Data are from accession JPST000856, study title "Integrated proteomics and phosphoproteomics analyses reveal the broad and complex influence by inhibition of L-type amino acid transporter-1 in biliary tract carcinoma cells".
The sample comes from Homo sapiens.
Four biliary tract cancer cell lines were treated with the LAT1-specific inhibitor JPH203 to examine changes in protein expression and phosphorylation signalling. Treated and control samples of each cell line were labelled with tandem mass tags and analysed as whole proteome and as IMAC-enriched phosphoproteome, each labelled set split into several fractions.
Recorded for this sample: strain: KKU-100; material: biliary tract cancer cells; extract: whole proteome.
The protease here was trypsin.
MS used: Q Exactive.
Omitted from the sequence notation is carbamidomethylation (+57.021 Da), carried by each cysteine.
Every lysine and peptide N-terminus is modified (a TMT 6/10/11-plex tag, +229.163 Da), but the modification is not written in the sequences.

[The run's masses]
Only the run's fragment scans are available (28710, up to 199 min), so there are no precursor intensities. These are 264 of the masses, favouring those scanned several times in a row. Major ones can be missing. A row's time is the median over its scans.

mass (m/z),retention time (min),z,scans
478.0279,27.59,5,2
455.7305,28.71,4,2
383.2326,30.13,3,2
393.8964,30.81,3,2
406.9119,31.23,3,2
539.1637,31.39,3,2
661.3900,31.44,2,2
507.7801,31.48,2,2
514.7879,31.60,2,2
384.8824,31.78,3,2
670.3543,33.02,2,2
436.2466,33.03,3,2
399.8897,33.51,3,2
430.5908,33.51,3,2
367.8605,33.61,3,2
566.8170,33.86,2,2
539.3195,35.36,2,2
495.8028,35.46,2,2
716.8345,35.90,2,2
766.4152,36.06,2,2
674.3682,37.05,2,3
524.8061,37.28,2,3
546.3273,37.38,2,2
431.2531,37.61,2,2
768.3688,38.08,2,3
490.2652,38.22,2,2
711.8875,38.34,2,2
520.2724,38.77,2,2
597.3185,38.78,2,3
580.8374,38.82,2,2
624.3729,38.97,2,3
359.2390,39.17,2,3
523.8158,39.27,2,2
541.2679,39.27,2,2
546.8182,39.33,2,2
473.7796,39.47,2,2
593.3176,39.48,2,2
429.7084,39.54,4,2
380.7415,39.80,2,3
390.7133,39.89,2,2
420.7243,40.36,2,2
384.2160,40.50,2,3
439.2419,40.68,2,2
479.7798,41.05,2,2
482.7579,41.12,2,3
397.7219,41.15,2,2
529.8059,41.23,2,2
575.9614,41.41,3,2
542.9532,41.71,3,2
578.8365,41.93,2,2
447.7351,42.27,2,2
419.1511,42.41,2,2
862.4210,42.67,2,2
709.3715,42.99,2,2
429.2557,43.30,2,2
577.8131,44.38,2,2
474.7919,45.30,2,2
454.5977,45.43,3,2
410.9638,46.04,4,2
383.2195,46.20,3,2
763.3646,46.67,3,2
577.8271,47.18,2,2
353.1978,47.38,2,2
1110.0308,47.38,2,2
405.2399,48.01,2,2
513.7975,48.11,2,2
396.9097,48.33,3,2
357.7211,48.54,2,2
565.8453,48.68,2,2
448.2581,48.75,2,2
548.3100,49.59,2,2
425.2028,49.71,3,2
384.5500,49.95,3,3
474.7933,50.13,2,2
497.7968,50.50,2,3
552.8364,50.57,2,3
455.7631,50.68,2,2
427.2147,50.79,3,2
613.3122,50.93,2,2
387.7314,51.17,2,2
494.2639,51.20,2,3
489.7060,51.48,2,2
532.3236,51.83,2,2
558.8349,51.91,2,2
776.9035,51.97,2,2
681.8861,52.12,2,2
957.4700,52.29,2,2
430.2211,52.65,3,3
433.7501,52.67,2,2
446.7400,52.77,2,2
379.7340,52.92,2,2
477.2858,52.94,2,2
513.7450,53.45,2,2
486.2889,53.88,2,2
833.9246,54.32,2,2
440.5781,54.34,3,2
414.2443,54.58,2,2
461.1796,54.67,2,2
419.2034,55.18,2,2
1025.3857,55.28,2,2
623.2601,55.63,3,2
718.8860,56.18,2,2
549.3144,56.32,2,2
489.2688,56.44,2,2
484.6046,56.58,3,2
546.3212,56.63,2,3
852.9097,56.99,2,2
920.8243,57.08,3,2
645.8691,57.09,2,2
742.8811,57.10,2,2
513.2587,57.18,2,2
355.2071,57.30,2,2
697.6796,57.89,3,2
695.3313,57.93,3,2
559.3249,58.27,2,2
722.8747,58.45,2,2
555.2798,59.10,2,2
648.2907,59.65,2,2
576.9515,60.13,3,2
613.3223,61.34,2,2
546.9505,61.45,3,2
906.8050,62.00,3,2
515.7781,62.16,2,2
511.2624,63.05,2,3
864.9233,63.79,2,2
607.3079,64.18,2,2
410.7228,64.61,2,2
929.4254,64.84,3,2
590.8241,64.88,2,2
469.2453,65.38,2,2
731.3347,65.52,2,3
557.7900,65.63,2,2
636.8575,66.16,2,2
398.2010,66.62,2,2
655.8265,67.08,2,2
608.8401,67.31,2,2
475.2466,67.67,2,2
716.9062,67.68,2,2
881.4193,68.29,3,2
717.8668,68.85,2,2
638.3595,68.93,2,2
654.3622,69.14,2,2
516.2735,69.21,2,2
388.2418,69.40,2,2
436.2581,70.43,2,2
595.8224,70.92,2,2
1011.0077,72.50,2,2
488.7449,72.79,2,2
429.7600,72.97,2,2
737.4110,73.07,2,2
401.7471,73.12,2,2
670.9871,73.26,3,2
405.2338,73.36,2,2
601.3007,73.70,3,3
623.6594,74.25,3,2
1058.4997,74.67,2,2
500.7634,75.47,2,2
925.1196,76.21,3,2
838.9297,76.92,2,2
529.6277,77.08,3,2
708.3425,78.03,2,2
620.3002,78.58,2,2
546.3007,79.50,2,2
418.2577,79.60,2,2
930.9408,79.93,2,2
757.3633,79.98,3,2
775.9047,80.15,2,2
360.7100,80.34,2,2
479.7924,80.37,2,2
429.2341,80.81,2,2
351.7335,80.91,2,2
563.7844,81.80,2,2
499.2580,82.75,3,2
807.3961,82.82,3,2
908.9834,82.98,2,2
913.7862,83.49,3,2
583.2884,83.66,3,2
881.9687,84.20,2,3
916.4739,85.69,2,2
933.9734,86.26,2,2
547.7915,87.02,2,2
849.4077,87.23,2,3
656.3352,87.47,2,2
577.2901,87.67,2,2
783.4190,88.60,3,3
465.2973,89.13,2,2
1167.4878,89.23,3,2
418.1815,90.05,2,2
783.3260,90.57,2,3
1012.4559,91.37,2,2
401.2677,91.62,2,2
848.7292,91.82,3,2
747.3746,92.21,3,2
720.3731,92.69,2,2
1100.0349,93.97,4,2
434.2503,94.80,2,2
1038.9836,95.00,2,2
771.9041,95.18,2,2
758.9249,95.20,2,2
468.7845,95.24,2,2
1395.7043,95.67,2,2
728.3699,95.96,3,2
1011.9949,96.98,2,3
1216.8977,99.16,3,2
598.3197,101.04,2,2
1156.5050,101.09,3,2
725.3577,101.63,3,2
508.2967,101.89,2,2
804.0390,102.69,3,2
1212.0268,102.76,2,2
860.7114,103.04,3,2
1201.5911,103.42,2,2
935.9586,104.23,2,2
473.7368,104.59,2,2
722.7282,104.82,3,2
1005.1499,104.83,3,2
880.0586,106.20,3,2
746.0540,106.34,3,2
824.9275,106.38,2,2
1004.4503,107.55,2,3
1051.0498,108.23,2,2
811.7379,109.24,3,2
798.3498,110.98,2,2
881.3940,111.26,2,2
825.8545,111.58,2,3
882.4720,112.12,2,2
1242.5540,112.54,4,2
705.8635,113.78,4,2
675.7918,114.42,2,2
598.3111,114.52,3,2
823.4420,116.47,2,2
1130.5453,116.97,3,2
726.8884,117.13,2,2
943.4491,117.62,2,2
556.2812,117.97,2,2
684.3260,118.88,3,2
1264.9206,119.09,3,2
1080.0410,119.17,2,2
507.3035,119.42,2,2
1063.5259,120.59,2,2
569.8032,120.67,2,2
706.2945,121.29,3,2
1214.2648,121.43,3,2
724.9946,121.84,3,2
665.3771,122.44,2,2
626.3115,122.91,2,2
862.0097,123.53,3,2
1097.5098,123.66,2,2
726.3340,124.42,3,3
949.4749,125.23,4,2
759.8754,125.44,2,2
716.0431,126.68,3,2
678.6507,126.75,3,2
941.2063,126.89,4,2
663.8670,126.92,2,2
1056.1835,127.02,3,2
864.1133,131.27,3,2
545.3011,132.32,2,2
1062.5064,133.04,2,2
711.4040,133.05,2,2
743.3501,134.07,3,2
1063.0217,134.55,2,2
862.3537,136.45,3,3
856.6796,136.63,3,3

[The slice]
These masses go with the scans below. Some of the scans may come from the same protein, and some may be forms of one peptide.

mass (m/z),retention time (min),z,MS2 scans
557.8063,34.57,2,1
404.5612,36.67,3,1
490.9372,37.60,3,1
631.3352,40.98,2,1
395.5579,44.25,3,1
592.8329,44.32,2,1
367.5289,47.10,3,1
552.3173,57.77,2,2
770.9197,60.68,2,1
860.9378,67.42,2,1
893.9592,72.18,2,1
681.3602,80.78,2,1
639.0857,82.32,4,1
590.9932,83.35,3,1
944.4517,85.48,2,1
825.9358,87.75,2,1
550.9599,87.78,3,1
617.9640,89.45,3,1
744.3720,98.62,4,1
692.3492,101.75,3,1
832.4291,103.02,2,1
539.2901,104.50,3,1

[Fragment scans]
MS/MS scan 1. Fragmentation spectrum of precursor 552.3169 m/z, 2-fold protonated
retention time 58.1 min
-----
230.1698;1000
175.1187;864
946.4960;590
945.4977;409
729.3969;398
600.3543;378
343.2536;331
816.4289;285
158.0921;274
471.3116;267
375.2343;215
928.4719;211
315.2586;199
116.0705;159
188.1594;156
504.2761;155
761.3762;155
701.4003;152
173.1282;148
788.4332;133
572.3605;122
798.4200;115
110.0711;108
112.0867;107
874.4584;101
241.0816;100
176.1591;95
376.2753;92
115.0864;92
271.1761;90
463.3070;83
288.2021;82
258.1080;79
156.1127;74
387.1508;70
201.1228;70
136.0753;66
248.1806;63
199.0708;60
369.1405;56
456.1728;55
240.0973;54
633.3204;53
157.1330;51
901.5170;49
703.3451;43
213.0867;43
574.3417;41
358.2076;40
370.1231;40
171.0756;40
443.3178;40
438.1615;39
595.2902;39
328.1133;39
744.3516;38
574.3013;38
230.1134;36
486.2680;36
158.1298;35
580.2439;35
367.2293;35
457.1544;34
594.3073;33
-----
Best match: IQEESLR (65%) or LQEESLR (35%)
These differ only by I and L, which have the same mass.
Protein: Eukaryotic translation initiation factor 3 subunit C (EIF3C, Q99613) (or a close relative)
Interpreted peaks (top candidate):
mz,ion
112.0867,immonium R-NH3
158.0921,y1-NH3
173.1282,internal-SL-CO
175.1187,y1
201.1228,internal-SL
230.1134,internal-QE-CO
230.1698,whole tag
240.0973,internal-QE-H2O
258.1080,internal-QE
271.1761,y2-NH3
288.2021,y2
315.2586,a1
343.2536,b1
358.2076,y3-NH3
369.1405,internal-QEE-H2O
375.2343,y3
387.1508,internal-QEE
443.3178,a2
471.3116,b2
486.2680,y4-H2O
504.2761,y4
572.3605,a3
600.3543,b3
633.3204,y5
701.4003,a4
729.3969,b4
744.3516,y6-NH3
761.3762,y6
788.4332,a5
798.4200,b5-H2O
816.4289,b5

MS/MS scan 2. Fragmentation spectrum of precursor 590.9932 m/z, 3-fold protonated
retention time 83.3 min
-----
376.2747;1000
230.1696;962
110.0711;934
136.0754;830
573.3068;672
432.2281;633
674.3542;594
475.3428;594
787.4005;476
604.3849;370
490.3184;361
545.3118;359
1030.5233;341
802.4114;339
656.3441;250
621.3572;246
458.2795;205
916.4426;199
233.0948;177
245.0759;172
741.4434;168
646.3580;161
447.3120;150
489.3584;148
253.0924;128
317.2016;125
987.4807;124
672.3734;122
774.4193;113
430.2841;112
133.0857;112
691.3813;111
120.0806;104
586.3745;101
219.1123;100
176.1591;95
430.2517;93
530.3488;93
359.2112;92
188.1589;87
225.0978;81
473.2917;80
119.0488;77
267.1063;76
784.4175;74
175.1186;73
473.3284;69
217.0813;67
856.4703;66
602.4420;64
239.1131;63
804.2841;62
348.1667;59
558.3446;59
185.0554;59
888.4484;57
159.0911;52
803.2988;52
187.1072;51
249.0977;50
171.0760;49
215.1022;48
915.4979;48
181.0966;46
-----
Best match: SDLEQLDHEVK (99%)
Protein: Microtubule-actin cross-linking factor 1, isoforms 1/2/3/4/5 (MACF1, Q9UPN3)
Interpreted peaks:
mz,ion
110.0711,immonium H
225.0978,internal-DH-CO
230.1696,whole tag
239.1131,internal-HE-CO
249.0977,internal-HE-H2O
253.0924,internal-DH
267.1063,internal-HE
317.2016,b1
376.2747,y1
432.2281,b2
475.3428,y2
545.3118,b3
586.3745,y3-H2O
604.3849,y3
646.3580,a4
656.3441,b4-H2O
674.3542,b4
741.4434,y4
774.4193,a5
802.4114,b5
856.4703,y5
915.4979,b6
1030.5233,b7

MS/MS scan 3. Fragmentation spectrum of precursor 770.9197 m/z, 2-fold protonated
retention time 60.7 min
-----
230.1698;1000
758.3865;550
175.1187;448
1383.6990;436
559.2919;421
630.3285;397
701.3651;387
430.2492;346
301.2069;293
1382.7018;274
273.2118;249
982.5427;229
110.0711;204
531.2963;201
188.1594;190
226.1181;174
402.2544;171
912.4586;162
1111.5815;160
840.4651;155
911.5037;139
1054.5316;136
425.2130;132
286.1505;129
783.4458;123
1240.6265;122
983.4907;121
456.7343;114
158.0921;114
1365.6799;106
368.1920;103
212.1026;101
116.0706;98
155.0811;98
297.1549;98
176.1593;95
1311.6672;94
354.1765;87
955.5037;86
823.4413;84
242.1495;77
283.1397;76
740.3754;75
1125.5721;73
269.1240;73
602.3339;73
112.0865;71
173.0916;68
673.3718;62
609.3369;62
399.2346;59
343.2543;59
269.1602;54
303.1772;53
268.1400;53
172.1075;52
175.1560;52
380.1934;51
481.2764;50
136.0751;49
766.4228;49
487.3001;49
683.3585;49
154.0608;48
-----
Best match: AEEAAGPGAAALQR (99%)
Protein: BTB/POZ domain-containing protein 2 (BTBD2, Q9BX70)
Interpreted peaks:
mz,ion
112.0865,immonium R-NH3
155.0811,internal-GP
158.0921,y1-NH3
175.1187,y1
212.1026,internal-GPG
226.1181,internal-AGP
230.1698,whole tag
242.1495,internal-LQ
273.2118,a1
283.1397,internal-AGPG
286.1505,y2-NH3
297.1549,internal-AAGP
301.2069,b1
303.1772,y2
368.1920,internal-PGAAA
399.2346,y3-NH3
402.2544,a2
430.2492,b2
481.2764,internal-PGAAAL
487.3001,y4
531.2963,a3
559.2919,b3
602.3339,a4
630.3285,b4
673.3718,a5
683.3585,b5-H2O
701.3651,b5
740.3754,b6-H2O
758.3865,b6
766.4228,y8-NH3
783.4458,y8
823.4413,y9-NH3
840.4651,y9
911.5037,y10
912.4586,b8
955.5037,a9
982.5427,y11
983.4907,b9
1054.5316,b10
1111.5815,y12
1125.5721,b11
1240.6265,y13

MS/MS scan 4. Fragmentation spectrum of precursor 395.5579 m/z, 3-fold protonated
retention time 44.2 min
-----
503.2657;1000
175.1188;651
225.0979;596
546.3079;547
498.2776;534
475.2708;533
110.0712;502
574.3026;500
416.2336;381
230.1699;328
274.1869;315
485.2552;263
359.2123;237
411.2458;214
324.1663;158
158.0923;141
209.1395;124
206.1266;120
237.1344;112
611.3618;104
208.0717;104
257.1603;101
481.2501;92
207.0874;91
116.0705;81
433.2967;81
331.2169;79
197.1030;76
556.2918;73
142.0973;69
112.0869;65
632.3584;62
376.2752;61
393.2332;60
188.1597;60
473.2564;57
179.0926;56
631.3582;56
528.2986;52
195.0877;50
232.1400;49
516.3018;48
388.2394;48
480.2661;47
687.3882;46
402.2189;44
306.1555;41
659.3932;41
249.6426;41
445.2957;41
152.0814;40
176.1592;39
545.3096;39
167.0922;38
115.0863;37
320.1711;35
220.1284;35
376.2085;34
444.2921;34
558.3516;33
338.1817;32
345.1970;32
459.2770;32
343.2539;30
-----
Best match: EGSALSHVR (99%)
Protein: Protein LSM12 (LSM12, Q3MHD2)
Interpreted peaks:
mz,ion
110.0712,immonium H
112.0869,immonium R-NH3
158.0923,y1-NH3
175.1188,y1
197.1030,internal-SH-CO
206.1266,y3(2+)
207.0874,internal-SH-H2O
209.1395,internal-HV-CO
225.0979,internal-SH
230.1699,whole tag
237.1344,internal-HV
249.6426,y4(2+)
257.1603,y2-NH3
274.1869,y2
306.1555,internal-SHV-H2O
320.1711,internal-LSH-H2O
324.1663,internal-SHV
331.2169,a1
338.1817,internal-LSH
359.2123,b1
388.2394,a2
393.2332,y3-H2O
411.2458,y3
416.2336,b2
475.2708,a3
480.2661,y4-H2O
481.2501,y4-NH3
485.2552,b3-H2O
498.2776,y4
503.2657,b3
546.3079,a4
556.2918,b4-H2O
574.3026,b4
611.3618,y5
659.3932,a5
687.3882,b5

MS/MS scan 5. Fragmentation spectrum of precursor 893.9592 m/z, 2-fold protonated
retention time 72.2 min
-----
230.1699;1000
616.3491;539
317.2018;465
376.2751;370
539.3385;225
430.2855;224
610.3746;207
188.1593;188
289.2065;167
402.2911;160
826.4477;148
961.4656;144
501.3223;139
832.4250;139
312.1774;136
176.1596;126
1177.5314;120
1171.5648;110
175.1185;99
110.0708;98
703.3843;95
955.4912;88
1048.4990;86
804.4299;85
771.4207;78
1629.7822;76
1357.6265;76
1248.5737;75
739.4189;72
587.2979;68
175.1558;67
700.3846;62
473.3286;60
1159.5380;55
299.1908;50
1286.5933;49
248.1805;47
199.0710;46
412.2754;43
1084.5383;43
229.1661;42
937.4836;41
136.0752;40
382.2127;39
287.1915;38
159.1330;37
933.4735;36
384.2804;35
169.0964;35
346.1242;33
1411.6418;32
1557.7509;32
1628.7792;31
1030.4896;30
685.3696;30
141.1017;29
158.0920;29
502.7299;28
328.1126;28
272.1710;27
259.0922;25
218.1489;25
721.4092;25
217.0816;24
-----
Best match: SIADSEESEAYK (99%)
Protein: Replication termination factor 2 (RTF2, Q9BY42)
Interpreted peaks:
mz,ion
136.0752,immonium Y
199.0710,internal-SE-H2O
217.0816,internal-SE
230.1699,whole tag
259.0922,internal-EE
289.2065,a1
317.2018,b1
328.1126,internal-SEE-H2O
346.1242,internal-SEE
376.2751,y1
402.2911,a2
412.2754,b2-H2O
430.2855,b2
473.3286,a3
501.3223,b3
539.3385,y2
610.3746,y3
616.3491,b4
685.3696,b5-H2O
703.3843,b5
721.4092,y4-H2O
739.4189,y4
804.4299,a6
826.4477,y5
832.4250,b6
933.4735,a7
937.4836,y6-H2O
955.4912,y6
961.4656,b7
1030.4896,b8-H2O
1048.4990,b8
1084.5383,y7
1159.5380,b9-H2O
1171.5648,y8
1177.5314,b9
1248.5737,b10
1286.5933,y9
1357.6265,y10
1411.6418,b11

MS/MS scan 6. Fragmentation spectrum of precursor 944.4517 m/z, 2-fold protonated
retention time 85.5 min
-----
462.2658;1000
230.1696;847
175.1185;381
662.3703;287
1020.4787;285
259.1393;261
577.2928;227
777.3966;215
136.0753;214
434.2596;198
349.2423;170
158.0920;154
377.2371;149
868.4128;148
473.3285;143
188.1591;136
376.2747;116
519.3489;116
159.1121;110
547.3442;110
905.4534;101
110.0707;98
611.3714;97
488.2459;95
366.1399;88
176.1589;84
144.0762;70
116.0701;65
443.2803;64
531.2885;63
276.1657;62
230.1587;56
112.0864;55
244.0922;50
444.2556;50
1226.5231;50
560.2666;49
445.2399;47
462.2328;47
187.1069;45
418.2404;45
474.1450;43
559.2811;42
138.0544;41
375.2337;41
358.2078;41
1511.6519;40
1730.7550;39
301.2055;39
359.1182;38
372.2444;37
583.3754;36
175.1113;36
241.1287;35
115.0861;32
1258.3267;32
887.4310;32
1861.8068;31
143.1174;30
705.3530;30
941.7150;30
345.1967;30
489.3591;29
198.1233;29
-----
Best match: FGIDDQDYQN(+0.98)SVTR (99%)
Protein: Phosphatidylinositol 5-phosphate 4-kinase type-2 beta (PIP4K2B, P78356)
Interpreted peaks:
mz,ion
112.0864,immonium R-NH3
136.0753,immonium Y
158.0920,y1-NH3
159.1121,internal-SV-CO
175.1185,y1
187.1069,internal-SV
230.1696,whole tag
244.0922,internal-DQ
259.1393,y2-NH3
276.1657,y2
349.2423,a1
358.2078,y3-NH3
359.1182,internal-DDQ
375.2337,y3
377.2371,b1
434.2596,b2
444.2556,y4-H2O
445.2399,y4-NH3
462.2658,y4
474.1450,internal-DDQD
519.3489,a3
547.3442,b3
559.2811,y5-H2O
560.2666,y5-NH3
577.2928,y5
662.3703,b4
705.3530,y6
777.3966,b5
868.4128,y7
905.4534,b6
1020.4787,b7
1226.5231,y10
1511.6519,y13

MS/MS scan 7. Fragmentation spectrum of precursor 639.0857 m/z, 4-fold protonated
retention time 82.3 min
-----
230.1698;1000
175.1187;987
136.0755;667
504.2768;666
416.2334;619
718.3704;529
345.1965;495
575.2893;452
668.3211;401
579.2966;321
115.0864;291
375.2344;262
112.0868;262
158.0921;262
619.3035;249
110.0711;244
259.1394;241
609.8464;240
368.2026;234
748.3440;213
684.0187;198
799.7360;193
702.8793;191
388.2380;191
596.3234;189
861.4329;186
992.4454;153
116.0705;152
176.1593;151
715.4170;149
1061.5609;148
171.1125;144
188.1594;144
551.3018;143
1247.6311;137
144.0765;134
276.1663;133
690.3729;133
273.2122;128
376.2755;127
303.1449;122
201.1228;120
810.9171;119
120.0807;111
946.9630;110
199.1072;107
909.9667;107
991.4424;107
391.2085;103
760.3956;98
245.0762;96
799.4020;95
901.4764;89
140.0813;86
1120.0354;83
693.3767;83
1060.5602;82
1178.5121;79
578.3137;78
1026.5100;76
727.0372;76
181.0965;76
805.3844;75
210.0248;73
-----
Best match: DAYRPTTDADKIEDEVTR (99%)
Protein: Microtubule-actin cross-linking factor 1, isoforms 1/2/3/4/5 (MACF1, Q9UPN3)
Interpreted peaks:
mz,ion
112.0868,immonium R-NH3
136.0755,immonium Y
158.0921,y1-NH3
171.1125,internal-PT-CO
175.1187,y1
181.0965,internal-PT-H2O
199.1072,internal-PT
201.1228,internal-VT
230.1698,whole tag
245.0762,internal-ED
259.1394,y2-NH3
276.1663,y2
345.1965,b1
368.2026,b4(2+)
375.2344,y3
388.2380,a2
391.2085,internal-AYR
416.2334,b2
504.2768,y4
551.3018,a3
575.2893,b8(2+)
579.2966,b3
609.8464,y8(2+)
619.3035,y5
668.3211,b10(2+)
684.0187,b14(3+)
702.8793,y10(2+)
715.4170,internal-DKIE
718.3704,b4-NH3
727.0372,b15(3+)
748.3440,y6
760.3956,y11(2+)
810.9171,y12(2+)
861.4329,y7
909.9667,y14(2+)

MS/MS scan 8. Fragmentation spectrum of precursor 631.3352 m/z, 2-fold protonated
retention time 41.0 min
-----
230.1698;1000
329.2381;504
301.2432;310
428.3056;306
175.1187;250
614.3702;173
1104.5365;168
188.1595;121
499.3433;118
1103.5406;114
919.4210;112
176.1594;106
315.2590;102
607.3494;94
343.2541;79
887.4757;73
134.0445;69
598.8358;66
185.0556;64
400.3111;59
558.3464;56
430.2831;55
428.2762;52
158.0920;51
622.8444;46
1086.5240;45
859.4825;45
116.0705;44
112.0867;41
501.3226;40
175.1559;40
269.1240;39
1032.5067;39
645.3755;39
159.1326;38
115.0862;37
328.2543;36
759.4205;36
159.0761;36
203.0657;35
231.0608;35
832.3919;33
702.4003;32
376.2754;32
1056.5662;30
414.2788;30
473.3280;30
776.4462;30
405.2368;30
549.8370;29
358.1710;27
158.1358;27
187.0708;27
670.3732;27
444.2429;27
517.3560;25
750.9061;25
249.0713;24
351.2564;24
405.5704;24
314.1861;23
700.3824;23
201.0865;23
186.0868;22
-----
Best match: ISAGSGGQAER (90%)
Protein: Apolipoprotein L3 (APOL3, O95236)
Interpreted peaks:
mz,ion
112.0867,immonium R-NH3
158.0920,y1-NH3
175.1187,y1
230.1698,whole tag
315.2590,a1
343.2541,b1
358.1710,y3-NH3
430.2831,b2
473.3280,a3
501.3226,b3
558.3464,b4
645.3755,b5
702.4003,b6
759.4205,b7
832.3919,y9
859.4825,a8
887.4757,b8
919.4210,y10

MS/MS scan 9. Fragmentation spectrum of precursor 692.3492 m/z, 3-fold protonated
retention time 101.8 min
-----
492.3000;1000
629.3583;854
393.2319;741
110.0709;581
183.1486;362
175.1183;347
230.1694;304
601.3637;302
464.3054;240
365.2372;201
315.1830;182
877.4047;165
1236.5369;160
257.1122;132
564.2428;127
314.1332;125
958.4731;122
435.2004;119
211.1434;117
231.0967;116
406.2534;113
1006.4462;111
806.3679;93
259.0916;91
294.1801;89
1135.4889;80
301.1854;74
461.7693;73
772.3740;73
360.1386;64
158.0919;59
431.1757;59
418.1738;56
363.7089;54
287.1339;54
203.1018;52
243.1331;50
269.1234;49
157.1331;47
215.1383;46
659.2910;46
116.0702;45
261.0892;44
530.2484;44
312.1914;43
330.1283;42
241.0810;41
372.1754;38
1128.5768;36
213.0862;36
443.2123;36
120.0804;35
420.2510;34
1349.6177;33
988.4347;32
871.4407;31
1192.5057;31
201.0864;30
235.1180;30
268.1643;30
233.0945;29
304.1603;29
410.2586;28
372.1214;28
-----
Best match: YVHPLTEEAIEEMER (99%)
Protein: Ferrochelatase, mitochondrial (FECH, P22830)
Interpreted peaks:
mz,ion
110.0709,immonium H
158.0919,y1-NH3
175.1183,y1
183.1486,internal-PL-CO
201.0864,internal-EA
203.1018,internal-TE-CO
211.1434,internal-PL
213.0862,internal-TE-H2O
215.1383,internal-LT
230.1694,whole tag
231.0967,internal-TE
233.0945,internal-EM-CO
235.1180,internal-HP
241.0810,internal-EE-H2O
243.1331,internal-IE
259.0916,internal-EE
261.0892,internal-EM
287.1339,y2-NH3
294.1801,internal-PLT-H2O
304.1603,y2
312.1914,internal-PLT
315.1830,b3(2+)
330.1283,internal-EEA
360.1386,internal-TEE
363.7089,b4(2+)
365.2372,a1
372.1754,internal-IEE
393.2319,b1
418.1738,y3-NH3
420.2510,b5(2+)
431.1757,internal-TEEA
435.2004,y3
443.2123,internal-EEAI
461.7693,b6-H2O(2+)
464.3054,a2
492.3000,b2
564.2428,y4
601.3637,a3
629.3583,b3
806.3679,y6
877.4047,y7
988.4347,y8-H2O
1006.4462,y8
1135.4889,y9
1236.5369,y10
1349.6177,y11

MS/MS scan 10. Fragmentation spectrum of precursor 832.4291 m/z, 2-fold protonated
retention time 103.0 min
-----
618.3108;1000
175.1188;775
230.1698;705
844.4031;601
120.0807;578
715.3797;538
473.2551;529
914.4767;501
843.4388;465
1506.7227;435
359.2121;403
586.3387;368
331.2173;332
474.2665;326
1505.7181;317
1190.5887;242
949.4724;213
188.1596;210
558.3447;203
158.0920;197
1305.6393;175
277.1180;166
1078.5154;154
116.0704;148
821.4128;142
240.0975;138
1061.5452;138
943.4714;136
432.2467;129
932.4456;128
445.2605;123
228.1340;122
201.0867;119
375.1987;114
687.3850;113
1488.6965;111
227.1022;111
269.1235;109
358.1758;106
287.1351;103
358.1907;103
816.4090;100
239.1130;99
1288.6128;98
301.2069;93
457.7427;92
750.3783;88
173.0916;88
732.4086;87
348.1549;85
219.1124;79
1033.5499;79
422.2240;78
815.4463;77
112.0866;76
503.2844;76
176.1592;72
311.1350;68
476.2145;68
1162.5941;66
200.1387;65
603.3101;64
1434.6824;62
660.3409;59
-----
Best match: ENLEQAFEVAER (99%)
Protein: Microtubule-actin cross-linking factor 1, isoforms 1/2/3/4/5 (MACF1, Q9UPN3)
Interpreted peaks:
mz,ion
112.0866,immonium R-NH3
120.0807,immonium F
158.0920,y1-NH3
173.0916,internal-AE-CO
175.1188,y1
200.1387,internal-NL-CO
201.0867,internal-AE
219.1124,internal-AF
228.1340,internal-NL
230.1698,whole tag
277.1180,internal-FE
287.1351,y2-NH3
331.2173,a1
348.1549,internal-AFE
358.1758,y3-NH3
359.2121,b1
375.1987,y3
445.2605,a2
473.2551,b2
474.2665,y4
476.2145,internal-EQAF
558.3447,a3
586.3387,b3
603.3101,y5
687.3850,a4
715.3797,b4
750.3783,y6
815.4463,a5
821.4128,y7
843.4388,b5
914.4767,b6
932.4456,y8-NH3
949.4724,y8
1033.5499,a7
1061.5452,b7
1078.5154,y9
1162.5941,a8
1190.5887,b8
1288.6128,y11-NH3
1305.6393,y11

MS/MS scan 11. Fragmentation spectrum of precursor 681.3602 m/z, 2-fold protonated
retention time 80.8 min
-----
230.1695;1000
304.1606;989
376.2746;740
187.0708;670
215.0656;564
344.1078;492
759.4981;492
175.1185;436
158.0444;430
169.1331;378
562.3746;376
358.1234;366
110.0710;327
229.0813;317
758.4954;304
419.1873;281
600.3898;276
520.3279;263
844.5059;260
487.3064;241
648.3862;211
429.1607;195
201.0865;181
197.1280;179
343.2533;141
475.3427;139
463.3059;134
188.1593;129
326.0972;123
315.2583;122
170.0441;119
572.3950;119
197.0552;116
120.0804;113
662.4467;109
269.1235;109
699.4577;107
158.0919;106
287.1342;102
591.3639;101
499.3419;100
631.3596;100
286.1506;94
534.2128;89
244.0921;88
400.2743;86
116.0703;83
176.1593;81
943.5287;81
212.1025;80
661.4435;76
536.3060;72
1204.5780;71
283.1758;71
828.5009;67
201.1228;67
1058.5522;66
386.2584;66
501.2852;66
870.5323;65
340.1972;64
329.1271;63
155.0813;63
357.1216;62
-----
Best match: LGSLVEN(+0.98)N(+0.98)ER (99%)
Protein: Eukaryotic translation initiation factor 3 subunit C (EIF3C, Q99613) (or a close relative)
Interpreted peaks:
mz,ion
158.0919,y1-NH3
175.1185,y1
230.1695,whole tag
286.1506,y2-H2O
287.1342,y2-NH3
304.1606,y2
315.2583,a1
343.2533,b1
400.2743,b2
419.1873,y3
487.3064,b3
534.2128,y4
572.3950,a4
600.3898,b4
699.4577,b5
828.5009,b6
943.5287,b7
1058.5522,b8

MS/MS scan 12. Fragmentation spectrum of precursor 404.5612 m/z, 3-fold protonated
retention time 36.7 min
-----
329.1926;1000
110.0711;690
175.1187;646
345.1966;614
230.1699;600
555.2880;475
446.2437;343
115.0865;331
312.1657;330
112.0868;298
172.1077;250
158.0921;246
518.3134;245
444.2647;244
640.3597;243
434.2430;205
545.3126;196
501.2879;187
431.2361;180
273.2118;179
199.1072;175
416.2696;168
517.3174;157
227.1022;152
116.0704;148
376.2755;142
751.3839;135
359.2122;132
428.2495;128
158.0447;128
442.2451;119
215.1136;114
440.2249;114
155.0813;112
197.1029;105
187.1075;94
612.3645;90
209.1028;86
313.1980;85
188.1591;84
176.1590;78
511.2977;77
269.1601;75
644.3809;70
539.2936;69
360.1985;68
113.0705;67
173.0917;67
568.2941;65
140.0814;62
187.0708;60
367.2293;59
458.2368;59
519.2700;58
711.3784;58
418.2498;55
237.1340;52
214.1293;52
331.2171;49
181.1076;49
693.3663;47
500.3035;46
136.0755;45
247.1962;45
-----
Best match: DVGRPQ(+0.98)PGR (99%)
Protein: Transgelin-2 (TAGLN2, P37802)
Interpreted peaks:
mz,ion
112.0868,immonium R-NH3
155.0813,internal-PG
158.0921,y1-NH3
175.1187,y1
199.1072,internal-PQ(+0.98)-CO
214.1293,y2-H2O
215.1136,y2-NH3
227.1022,internal-PQ(+0.98)
230.1699,whole tag
312.1657,y3-NH3
313.1980,internal-VGR
329.1926,y3
345.1966,b1
416.2696,a2
434.2430,y8(2+)
440.2249,y4-H2O
442.2451,b6(2+)
444.2647,b2
458.2368,y4
501.2879,b3
555.2880,y5
640.3597,b4-NH3
751.3839,y7-NH3

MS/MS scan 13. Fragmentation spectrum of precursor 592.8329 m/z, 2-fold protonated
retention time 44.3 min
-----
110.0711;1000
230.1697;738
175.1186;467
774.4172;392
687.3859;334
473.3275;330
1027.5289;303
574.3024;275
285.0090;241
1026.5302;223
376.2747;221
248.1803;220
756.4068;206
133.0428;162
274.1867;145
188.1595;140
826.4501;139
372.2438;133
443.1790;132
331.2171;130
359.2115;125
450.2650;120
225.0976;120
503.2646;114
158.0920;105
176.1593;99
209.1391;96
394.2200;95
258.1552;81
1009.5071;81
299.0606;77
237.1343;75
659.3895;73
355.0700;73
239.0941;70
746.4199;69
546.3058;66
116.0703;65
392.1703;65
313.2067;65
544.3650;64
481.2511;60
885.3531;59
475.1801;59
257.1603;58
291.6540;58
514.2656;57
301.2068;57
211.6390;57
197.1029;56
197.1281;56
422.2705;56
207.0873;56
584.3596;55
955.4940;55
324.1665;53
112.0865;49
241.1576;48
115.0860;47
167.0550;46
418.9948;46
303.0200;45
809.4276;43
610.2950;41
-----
Same neutral mass as scan 4, at another charge and at about the same time. The peaks in common include that scan's b1, b3, b4, b5, y1 and y2.
Best match: EGSALSHVR (99%)
Protein: Protein LSM12 (LSM12, Q3MHD2)
Interpreted peaks:
mz,ion
110.0711,immonium H
112.0865,immonium R-NH3
158.0920,y1-NH3
175.1186,y1
197.1029,internal-SH-CO
207.0873,internal-SH-H2O
209.1391,internal-HV-CO
225.0976,internal-SH
230.1697,whole tag
237.1343,internal-HV
257.1603,y2-NH3
274.1867,y2
324.1665,internal-SHV
331.2171,a1
359.2115,b1
394.2200,y3-NH3
481.2511,y4-NH3
503.2646,b3
546.3058,a4
574.3024,b4
659.3895,a5
687.3859,b5
746.4199,a6
756.4068,b6-H2O
774.4172,b6
809.4276,y8-NH3
826.4501,y8

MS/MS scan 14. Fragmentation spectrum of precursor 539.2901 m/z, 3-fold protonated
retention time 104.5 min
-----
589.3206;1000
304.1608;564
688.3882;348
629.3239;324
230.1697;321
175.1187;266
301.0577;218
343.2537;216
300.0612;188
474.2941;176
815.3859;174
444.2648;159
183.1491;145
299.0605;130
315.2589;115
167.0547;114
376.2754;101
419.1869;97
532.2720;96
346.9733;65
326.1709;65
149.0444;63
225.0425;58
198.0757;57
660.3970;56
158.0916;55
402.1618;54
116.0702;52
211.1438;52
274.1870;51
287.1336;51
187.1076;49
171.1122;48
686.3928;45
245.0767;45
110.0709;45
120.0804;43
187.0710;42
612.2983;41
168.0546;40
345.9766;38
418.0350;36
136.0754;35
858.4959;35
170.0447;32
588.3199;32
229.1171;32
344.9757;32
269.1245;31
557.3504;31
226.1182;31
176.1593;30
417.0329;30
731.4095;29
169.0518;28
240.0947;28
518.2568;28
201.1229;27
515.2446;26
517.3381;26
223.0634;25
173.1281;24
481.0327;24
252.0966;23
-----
Best match: IMN(+0.98)VIGEPIDER (99%)
Protein: ATP synthase F(1) complex subunit beta, mitochondrial (ATP5F1B, P06576)
Interpreted peaks:
mz,ion
158.0916,y1-NH3
171.1122,internal-IG
175.1187,y1
183.1491,internal-PI-CO
187.0710,internal-GE
201.1229,internal-ID-CO
211.1438,internal-PI
229.1171,internal-ID
230.1697,whole tag
245.0767,internal-DE
287.1336,y2-NH3
304.1608,y2
315.2589,a1
326.1709,internal-PID
343.2537,b1
402.1618,y3-NH3
419.1869,y3
474.2941,b2
515.2446,y4-NH3
532.2720,y4
589.3206,b3
612.2983,y5-NH3
629.3239,y5
660.3970,a4
688.3882,b4
815.3859,y7
858.4959,b6

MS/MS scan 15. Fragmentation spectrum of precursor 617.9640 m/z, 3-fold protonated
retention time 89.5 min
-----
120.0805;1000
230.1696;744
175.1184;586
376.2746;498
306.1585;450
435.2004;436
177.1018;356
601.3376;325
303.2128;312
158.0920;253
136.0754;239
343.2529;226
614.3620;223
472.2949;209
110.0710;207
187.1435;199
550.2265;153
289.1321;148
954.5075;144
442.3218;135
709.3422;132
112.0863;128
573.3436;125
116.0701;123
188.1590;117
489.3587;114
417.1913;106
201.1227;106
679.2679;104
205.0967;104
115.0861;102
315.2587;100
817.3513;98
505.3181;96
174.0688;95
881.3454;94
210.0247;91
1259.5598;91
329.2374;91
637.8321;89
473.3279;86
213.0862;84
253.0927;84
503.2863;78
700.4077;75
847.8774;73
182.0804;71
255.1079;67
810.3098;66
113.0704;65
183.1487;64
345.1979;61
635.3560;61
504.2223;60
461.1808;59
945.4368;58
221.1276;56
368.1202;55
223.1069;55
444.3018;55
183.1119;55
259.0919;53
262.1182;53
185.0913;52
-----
Best match: IEEVRDAMEN(+0.98)EMR (99%)
Protein: MICOS complex subunit MIC60 (IMMT, Q16891)
Interpreted peaks:
mz,ion
112.0863,immonium R-NH3
158.0920,y1-NH3
175.1184,y1
230.1696,whole tag
289.1321,y2-NH3
306.1585,y2
315.2587,a1
343.2529,b1
417.1913,y3-H2O
435.2004,y3
444.3018,a2
472.2949,b2
550.2265,y4
573.3436,a3
601.3376,b3
679.2679,y5
700.4077,b4
709.3422,b10(2+)
810.3098,y6
881.3454,y7
954.5075,b6-NH3

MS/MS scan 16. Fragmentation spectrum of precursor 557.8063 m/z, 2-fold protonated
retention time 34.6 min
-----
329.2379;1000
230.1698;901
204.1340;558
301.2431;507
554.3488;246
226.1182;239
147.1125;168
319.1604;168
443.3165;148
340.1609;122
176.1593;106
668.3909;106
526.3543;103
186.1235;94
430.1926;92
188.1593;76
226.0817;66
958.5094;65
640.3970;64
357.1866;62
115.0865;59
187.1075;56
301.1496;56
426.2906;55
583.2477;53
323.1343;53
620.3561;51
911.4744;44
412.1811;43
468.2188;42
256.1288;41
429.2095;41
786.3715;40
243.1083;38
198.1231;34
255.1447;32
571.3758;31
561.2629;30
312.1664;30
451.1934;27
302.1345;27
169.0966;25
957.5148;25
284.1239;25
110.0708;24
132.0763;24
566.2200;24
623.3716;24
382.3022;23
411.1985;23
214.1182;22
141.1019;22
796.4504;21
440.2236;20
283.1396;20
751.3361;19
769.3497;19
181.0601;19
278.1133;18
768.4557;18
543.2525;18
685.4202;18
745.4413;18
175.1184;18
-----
Best match: unknown

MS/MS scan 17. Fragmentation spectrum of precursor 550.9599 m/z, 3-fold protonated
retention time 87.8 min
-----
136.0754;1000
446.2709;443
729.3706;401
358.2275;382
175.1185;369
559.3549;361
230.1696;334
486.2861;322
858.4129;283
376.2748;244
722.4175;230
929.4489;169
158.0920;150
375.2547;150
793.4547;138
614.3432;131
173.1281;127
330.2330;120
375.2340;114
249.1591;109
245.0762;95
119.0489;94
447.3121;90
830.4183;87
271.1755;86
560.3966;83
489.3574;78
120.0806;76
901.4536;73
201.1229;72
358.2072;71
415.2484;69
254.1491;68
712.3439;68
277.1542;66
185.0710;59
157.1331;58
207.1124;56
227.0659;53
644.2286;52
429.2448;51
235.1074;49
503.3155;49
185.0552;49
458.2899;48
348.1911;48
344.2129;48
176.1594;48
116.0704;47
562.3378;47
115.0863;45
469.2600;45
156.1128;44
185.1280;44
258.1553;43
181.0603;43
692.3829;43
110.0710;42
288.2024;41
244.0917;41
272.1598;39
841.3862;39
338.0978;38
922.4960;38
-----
Best match: QQQDEAYLASLR (99%)
Protein: FAS-associated factor 2 (FAF2, Q96CS3)
Interpreted peaks:
mz,ion
136.0754,immonium Y
157.1331,internal-LA-CO
158.0920,y1-NH3
173.1281,internal-SL-CO
175.1185,y1
185.1280,internal-LA
201.1229,internal-SL
207.1124,internal-AY-CO
227.0659,internal-DE-H2O
230.1696,whole tag
235.1074,internal-AY
244.0917,internal-QD
245.0762,internal-DE
249.1591,internal-YL-CO
254.1491,internal-LAS-H2O
271.1755,y2-NH3
272.1598,internal-LAS
277.1542,internal-YL
288.2024,y2
330.2330,a1
348.1911,internal-AYL
358.2072,y3-NH3
358.2275,b1
375.2340,y3
429.2448,y4-NH3
446.2709,y4
458.2899,a2
469.2600,b2-NH3
486.2861,b2
559.3549,y5
614.3432,b3
712.3439,b4-NH3
722.4175,y6
729.3706,b4
793.4547,y7
830.4183,a5
841.3862,b5-NH3
858.4129,b5
901.4536,a6
922.4960,y8
929.4489,b6

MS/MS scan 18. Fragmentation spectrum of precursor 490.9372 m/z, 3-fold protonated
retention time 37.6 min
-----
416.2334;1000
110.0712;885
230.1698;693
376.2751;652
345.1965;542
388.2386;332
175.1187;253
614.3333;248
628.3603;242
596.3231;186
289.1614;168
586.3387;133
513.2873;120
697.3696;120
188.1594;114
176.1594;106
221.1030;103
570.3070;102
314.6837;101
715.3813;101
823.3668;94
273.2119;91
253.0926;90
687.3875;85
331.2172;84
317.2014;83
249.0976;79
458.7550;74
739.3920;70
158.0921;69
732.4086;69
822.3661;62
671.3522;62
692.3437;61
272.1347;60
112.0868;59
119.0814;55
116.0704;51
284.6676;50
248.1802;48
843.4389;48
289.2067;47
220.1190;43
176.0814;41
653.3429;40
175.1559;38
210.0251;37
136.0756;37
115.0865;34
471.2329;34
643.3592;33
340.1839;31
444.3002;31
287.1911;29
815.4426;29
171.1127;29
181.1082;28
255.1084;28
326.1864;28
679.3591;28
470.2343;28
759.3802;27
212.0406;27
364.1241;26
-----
Best match: DAPTTQHDK (99%)
Protein: Wings apart-like protein homolog (WAPL, Q7Z5K2)
Interpreted peaks:
mz,ion
110.0712,immonium H
230.1698,whole tag
253.0926,internal-HD
314.6837,y3(2+)
317.2014,a1
345.1965,b1
376.2751,y1
388.2386,a2
416.2334,b2
513.2873,b3
586.3387,a4
596.3231,b4-H2O
614.3333,b4
628.3603,y3
687.3875,a5
697.3696,b5-H2O
715.3813,b5
739.3920,y4-NH3
815.4426,a6
843.4389,b6

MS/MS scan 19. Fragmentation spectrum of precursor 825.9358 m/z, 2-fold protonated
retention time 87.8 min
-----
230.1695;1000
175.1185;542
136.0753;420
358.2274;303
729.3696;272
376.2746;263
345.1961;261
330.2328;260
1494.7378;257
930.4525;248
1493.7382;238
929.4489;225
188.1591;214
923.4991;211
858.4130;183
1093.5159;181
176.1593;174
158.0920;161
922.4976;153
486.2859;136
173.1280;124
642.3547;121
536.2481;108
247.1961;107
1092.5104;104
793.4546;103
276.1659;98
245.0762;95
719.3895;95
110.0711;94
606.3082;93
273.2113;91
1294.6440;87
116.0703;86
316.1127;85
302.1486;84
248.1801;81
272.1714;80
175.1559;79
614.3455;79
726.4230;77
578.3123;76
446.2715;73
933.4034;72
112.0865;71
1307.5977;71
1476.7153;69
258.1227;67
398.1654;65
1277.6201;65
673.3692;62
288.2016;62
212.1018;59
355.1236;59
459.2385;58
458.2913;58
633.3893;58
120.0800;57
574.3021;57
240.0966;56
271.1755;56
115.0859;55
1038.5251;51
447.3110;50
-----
The same neutral mass as scan 17, in a different charge state and at about the same time. The peaks in common include that scan's b4, b5, b6, y1, y2, y4, y7 and y8.
Best match: QQQDEAYLASLR (99%)
Protein: FAS-associated factor 2 (FAF2, Q96CS3)
Interpreted peaks:
mz,ion
112.0865,immonium R-NH3
136.0753,immonium Y
158.0920,y1-NH3
175.1185,y1
230.1695,whole tag
271.1755,y2-NH3
288.2016,y2
316.1127,internal-DEA
330.2328,a1
358.2274,b1
446.2715,y4
458.2913,a2
486.2859,b2
614.3455,b3
729.3696,b4
793.4546,y7
858.4130,b5
922.4976,y8
929.4489,b6
930.4525,b6 13C
1092.5104,b7

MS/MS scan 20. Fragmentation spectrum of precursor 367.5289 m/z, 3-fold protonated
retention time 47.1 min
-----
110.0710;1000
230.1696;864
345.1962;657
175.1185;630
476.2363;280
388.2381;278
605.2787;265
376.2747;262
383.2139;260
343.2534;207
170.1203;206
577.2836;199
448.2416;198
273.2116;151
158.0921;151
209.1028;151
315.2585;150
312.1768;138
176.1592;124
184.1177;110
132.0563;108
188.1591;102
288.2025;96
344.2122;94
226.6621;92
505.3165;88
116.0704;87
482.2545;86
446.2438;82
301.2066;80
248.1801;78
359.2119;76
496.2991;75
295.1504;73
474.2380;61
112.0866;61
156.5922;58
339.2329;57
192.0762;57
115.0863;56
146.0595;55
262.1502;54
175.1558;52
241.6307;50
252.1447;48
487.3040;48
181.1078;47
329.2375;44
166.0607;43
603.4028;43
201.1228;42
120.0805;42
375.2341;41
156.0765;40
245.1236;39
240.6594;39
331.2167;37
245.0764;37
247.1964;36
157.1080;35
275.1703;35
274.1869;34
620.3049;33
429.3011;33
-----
Best match: DMELAHR (99%)
Protein: Rho guanine nucleotide exchange factor 11 (ARHGEF11, O15085)
Interpreted peaks:
mz,ion
110.0710,immonium H
112.0866,immonium R-NH3
156.5922,y2(2+)
157.1080,y1-H2O
158.0921,y1-NH3
175.1185,y1
181.1078,internal-AH-CO
209.1028,internal-AH
230.1696,whole tag
295.1504,y2-NH3
312.1768,y2
345.1962,b1
383.2139,y3
448.2416,a2
476.2363,b2
496.2991,y4
577.2836,a3
605.2787,b3

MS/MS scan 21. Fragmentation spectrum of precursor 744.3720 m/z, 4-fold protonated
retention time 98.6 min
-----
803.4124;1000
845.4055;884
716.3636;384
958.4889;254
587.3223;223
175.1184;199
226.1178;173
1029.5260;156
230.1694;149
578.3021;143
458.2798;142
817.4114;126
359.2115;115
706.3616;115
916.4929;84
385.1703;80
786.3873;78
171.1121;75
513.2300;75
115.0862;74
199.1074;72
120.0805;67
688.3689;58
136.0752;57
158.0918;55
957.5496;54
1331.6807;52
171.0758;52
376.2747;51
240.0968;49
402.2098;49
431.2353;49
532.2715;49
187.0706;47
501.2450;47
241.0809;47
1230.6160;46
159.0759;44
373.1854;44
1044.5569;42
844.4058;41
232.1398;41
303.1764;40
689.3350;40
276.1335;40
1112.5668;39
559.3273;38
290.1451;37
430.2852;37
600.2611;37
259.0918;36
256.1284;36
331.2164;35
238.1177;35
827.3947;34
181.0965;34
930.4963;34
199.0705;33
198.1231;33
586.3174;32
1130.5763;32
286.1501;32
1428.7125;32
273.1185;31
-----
Best match: EVEEELATSGGQSPTGEQIPQFQQR (99%)
Protein: Microtubule-actin cross-linking factor 1, isoforms 1/2/3/4/5 (MACF1, Q9UPN3)
Interpreted peaks:
mz,ion
120.0805,immonium F
158.0918,y1-NH3
159.0759,internal-TG
171.1121,internal-PT-CO
175.1184,y1
181.0965,internal-PT-H2O
187.0706,internal-GE
198.1231,internal-PQ-CO
199.1074,internal-PT
226.1178,internal-PQ
230.1694,whole tag
238.1177,internal-PTG-H2O
241.0809,internal-EE-H2O
256.1284,internal-PTG
259.0918,internal-EE
273.1185,internal-GQS
276.1335,internal-QF
286.1501,y2-NH3
303.1764,y2
331.2164,a1
359.2115,b1
373.1854,internal-PQF
385.1703,internal-PTGE
402.2098,y6(2+)
430.2852,a2
431.2353,y3
458.2798,b2
501.2450,internal-PQFQ
513.2300,internal-PTGEQ
559.3273,a3
578.3021,y4
587.3223,b3
688.3689,a4
689.3350,y5-NH3
706.3616,y5
716.3636,b4
786.3873,y6-NH3
803.4124,y6
817.4114,a5
827.3947,b5-H2O
845.4055,b5
916.4929,y7
930.4963,a6
958.4889,b6
1029.5260,b7
1044.5569,y8
1112.5668,b8-H2O
1130.5763,b8
1230.6160,y10
1428.7125,y12

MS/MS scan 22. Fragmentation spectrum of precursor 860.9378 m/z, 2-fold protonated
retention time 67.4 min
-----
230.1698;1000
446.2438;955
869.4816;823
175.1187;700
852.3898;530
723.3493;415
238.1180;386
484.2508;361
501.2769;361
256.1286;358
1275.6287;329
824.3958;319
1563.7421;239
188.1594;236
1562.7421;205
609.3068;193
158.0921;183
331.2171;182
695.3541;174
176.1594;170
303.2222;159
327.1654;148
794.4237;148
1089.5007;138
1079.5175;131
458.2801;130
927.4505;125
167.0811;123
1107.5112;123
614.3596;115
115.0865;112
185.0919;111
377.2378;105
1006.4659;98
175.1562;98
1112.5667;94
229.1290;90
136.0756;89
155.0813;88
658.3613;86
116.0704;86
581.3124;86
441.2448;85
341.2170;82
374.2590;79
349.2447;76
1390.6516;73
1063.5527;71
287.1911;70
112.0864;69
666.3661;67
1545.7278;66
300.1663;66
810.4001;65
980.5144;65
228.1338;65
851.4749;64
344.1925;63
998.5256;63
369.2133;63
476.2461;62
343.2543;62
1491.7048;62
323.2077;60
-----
Best match: TDYNEPGTIPSAAR (99%)
Protein: Msx2-interacting protein (SPEN, Q96T58)
Interpreted peaks:
mz,ion
112.0864,immonium R-NH3
136.0756,immonium Y
155.0813,internal-PG
158.0921,y1-NH3
167.0811,internal-PS-H2O
175.1187,y1
185.0919,internal-PS
229.1290,y2-NH3
230.1698,whole tag
238.1180,internal-PGT-H2O
256.1286,internal-PGT
300.1663,y3-NH3
303.2222,a1
327.1654,internal-PSAA
331.2171,b1
369.2133,internal-PGTI
446.2438,b2
484.2508,y5-NH3
501.2769,y5
581.3124,a3
609.3068,b3
614.3596,y6
695.3541,a4
723.3493,b4
824.3958,a5
851.4749,y9-H2O
852.3898,b5
869.4816,y9
980.5144,y10-H2O
998.5256,y10
1006.4659,b7
1079.5175,a8
1089.5007,b8-H2O
1107.5112,b8
1112.5667,y11
1275.6287,y12
1390.6516,y13

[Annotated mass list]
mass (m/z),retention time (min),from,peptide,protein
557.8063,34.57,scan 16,unknown,-
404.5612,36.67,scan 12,DVGRPQ(+0.98)PGR,TAGLN2
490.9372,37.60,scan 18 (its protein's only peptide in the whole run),DAPTTQHDK,WAPL (rests on one peptide)
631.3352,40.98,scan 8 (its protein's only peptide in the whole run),ISAGSGGQAER,APOL3 (rests on one peptide)
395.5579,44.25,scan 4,EGSALSHVR,LSM12
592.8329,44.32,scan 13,EGSALSHVR,LSM12
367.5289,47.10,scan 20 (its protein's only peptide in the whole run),DMELAHR,ARHGEF11 (rests on one peptide)
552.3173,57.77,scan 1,IQEESLR (I or L uncertain),EIF3C (or a close relative)
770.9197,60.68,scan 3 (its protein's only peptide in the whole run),AEEAAGPGAAALQR,BTBD2 (rests on one peptide)
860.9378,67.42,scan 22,TDYNEPGTIPSAAR,SPEN
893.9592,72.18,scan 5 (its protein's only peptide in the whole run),SIADSEESEAYK,RTF2 (rests on one peptide)
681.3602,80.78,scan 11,LGSLVEN(+0.98)N(+0.98)ER,EIF3C (or a close relative)
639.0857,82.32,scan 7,DAYRPTTDADKIEDEVTR,MACF1
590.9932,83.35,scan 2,SDLEQLDHEVK,MACF1
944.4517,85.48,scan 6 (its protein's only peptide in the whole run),FGIDDQDYQN(+0.98)SVTR,PIP4K2B (rests on one peptide)
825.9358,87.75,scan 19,QQQDEAYLASLR,FAF2
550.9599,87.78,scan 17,QQQDEAYLASLR,FAF2
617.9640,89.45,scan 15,IEEVRDAMEN(+0.98)EMR,IMMT
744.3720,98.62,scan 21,EVEEELATSGGQSPTGEQIPQFQQR,MACF1
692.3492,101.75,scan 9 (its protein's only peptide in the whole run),YVHPLTEEAIEEMER,FECH (rests on one peptide)
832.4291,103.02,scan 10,ENLEQAFEVAER,MACF1
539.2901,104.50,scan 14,IMN(+0.98)VIGEPIDER,ATP5F1B

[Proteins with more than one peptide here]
- Scans 1 and 11: 2 peptides of Eukaryotic translation initiation factor 3 subunit C (EIF3C, Q99613). These scans cover residues 783-789 and 863-872 of its 913 residues. Each could also come from a close relative.
- Scans 2, 7, 10 and 21: 4 peptides of Microtubule-actin cross-linking factor 1, isoforms 1/2/3/4/5 (MACF1, Q9UPN3). These scans cover residues 253-264, 4736-4746, 5580-5604 and 7111-7128 of its 7388 residues.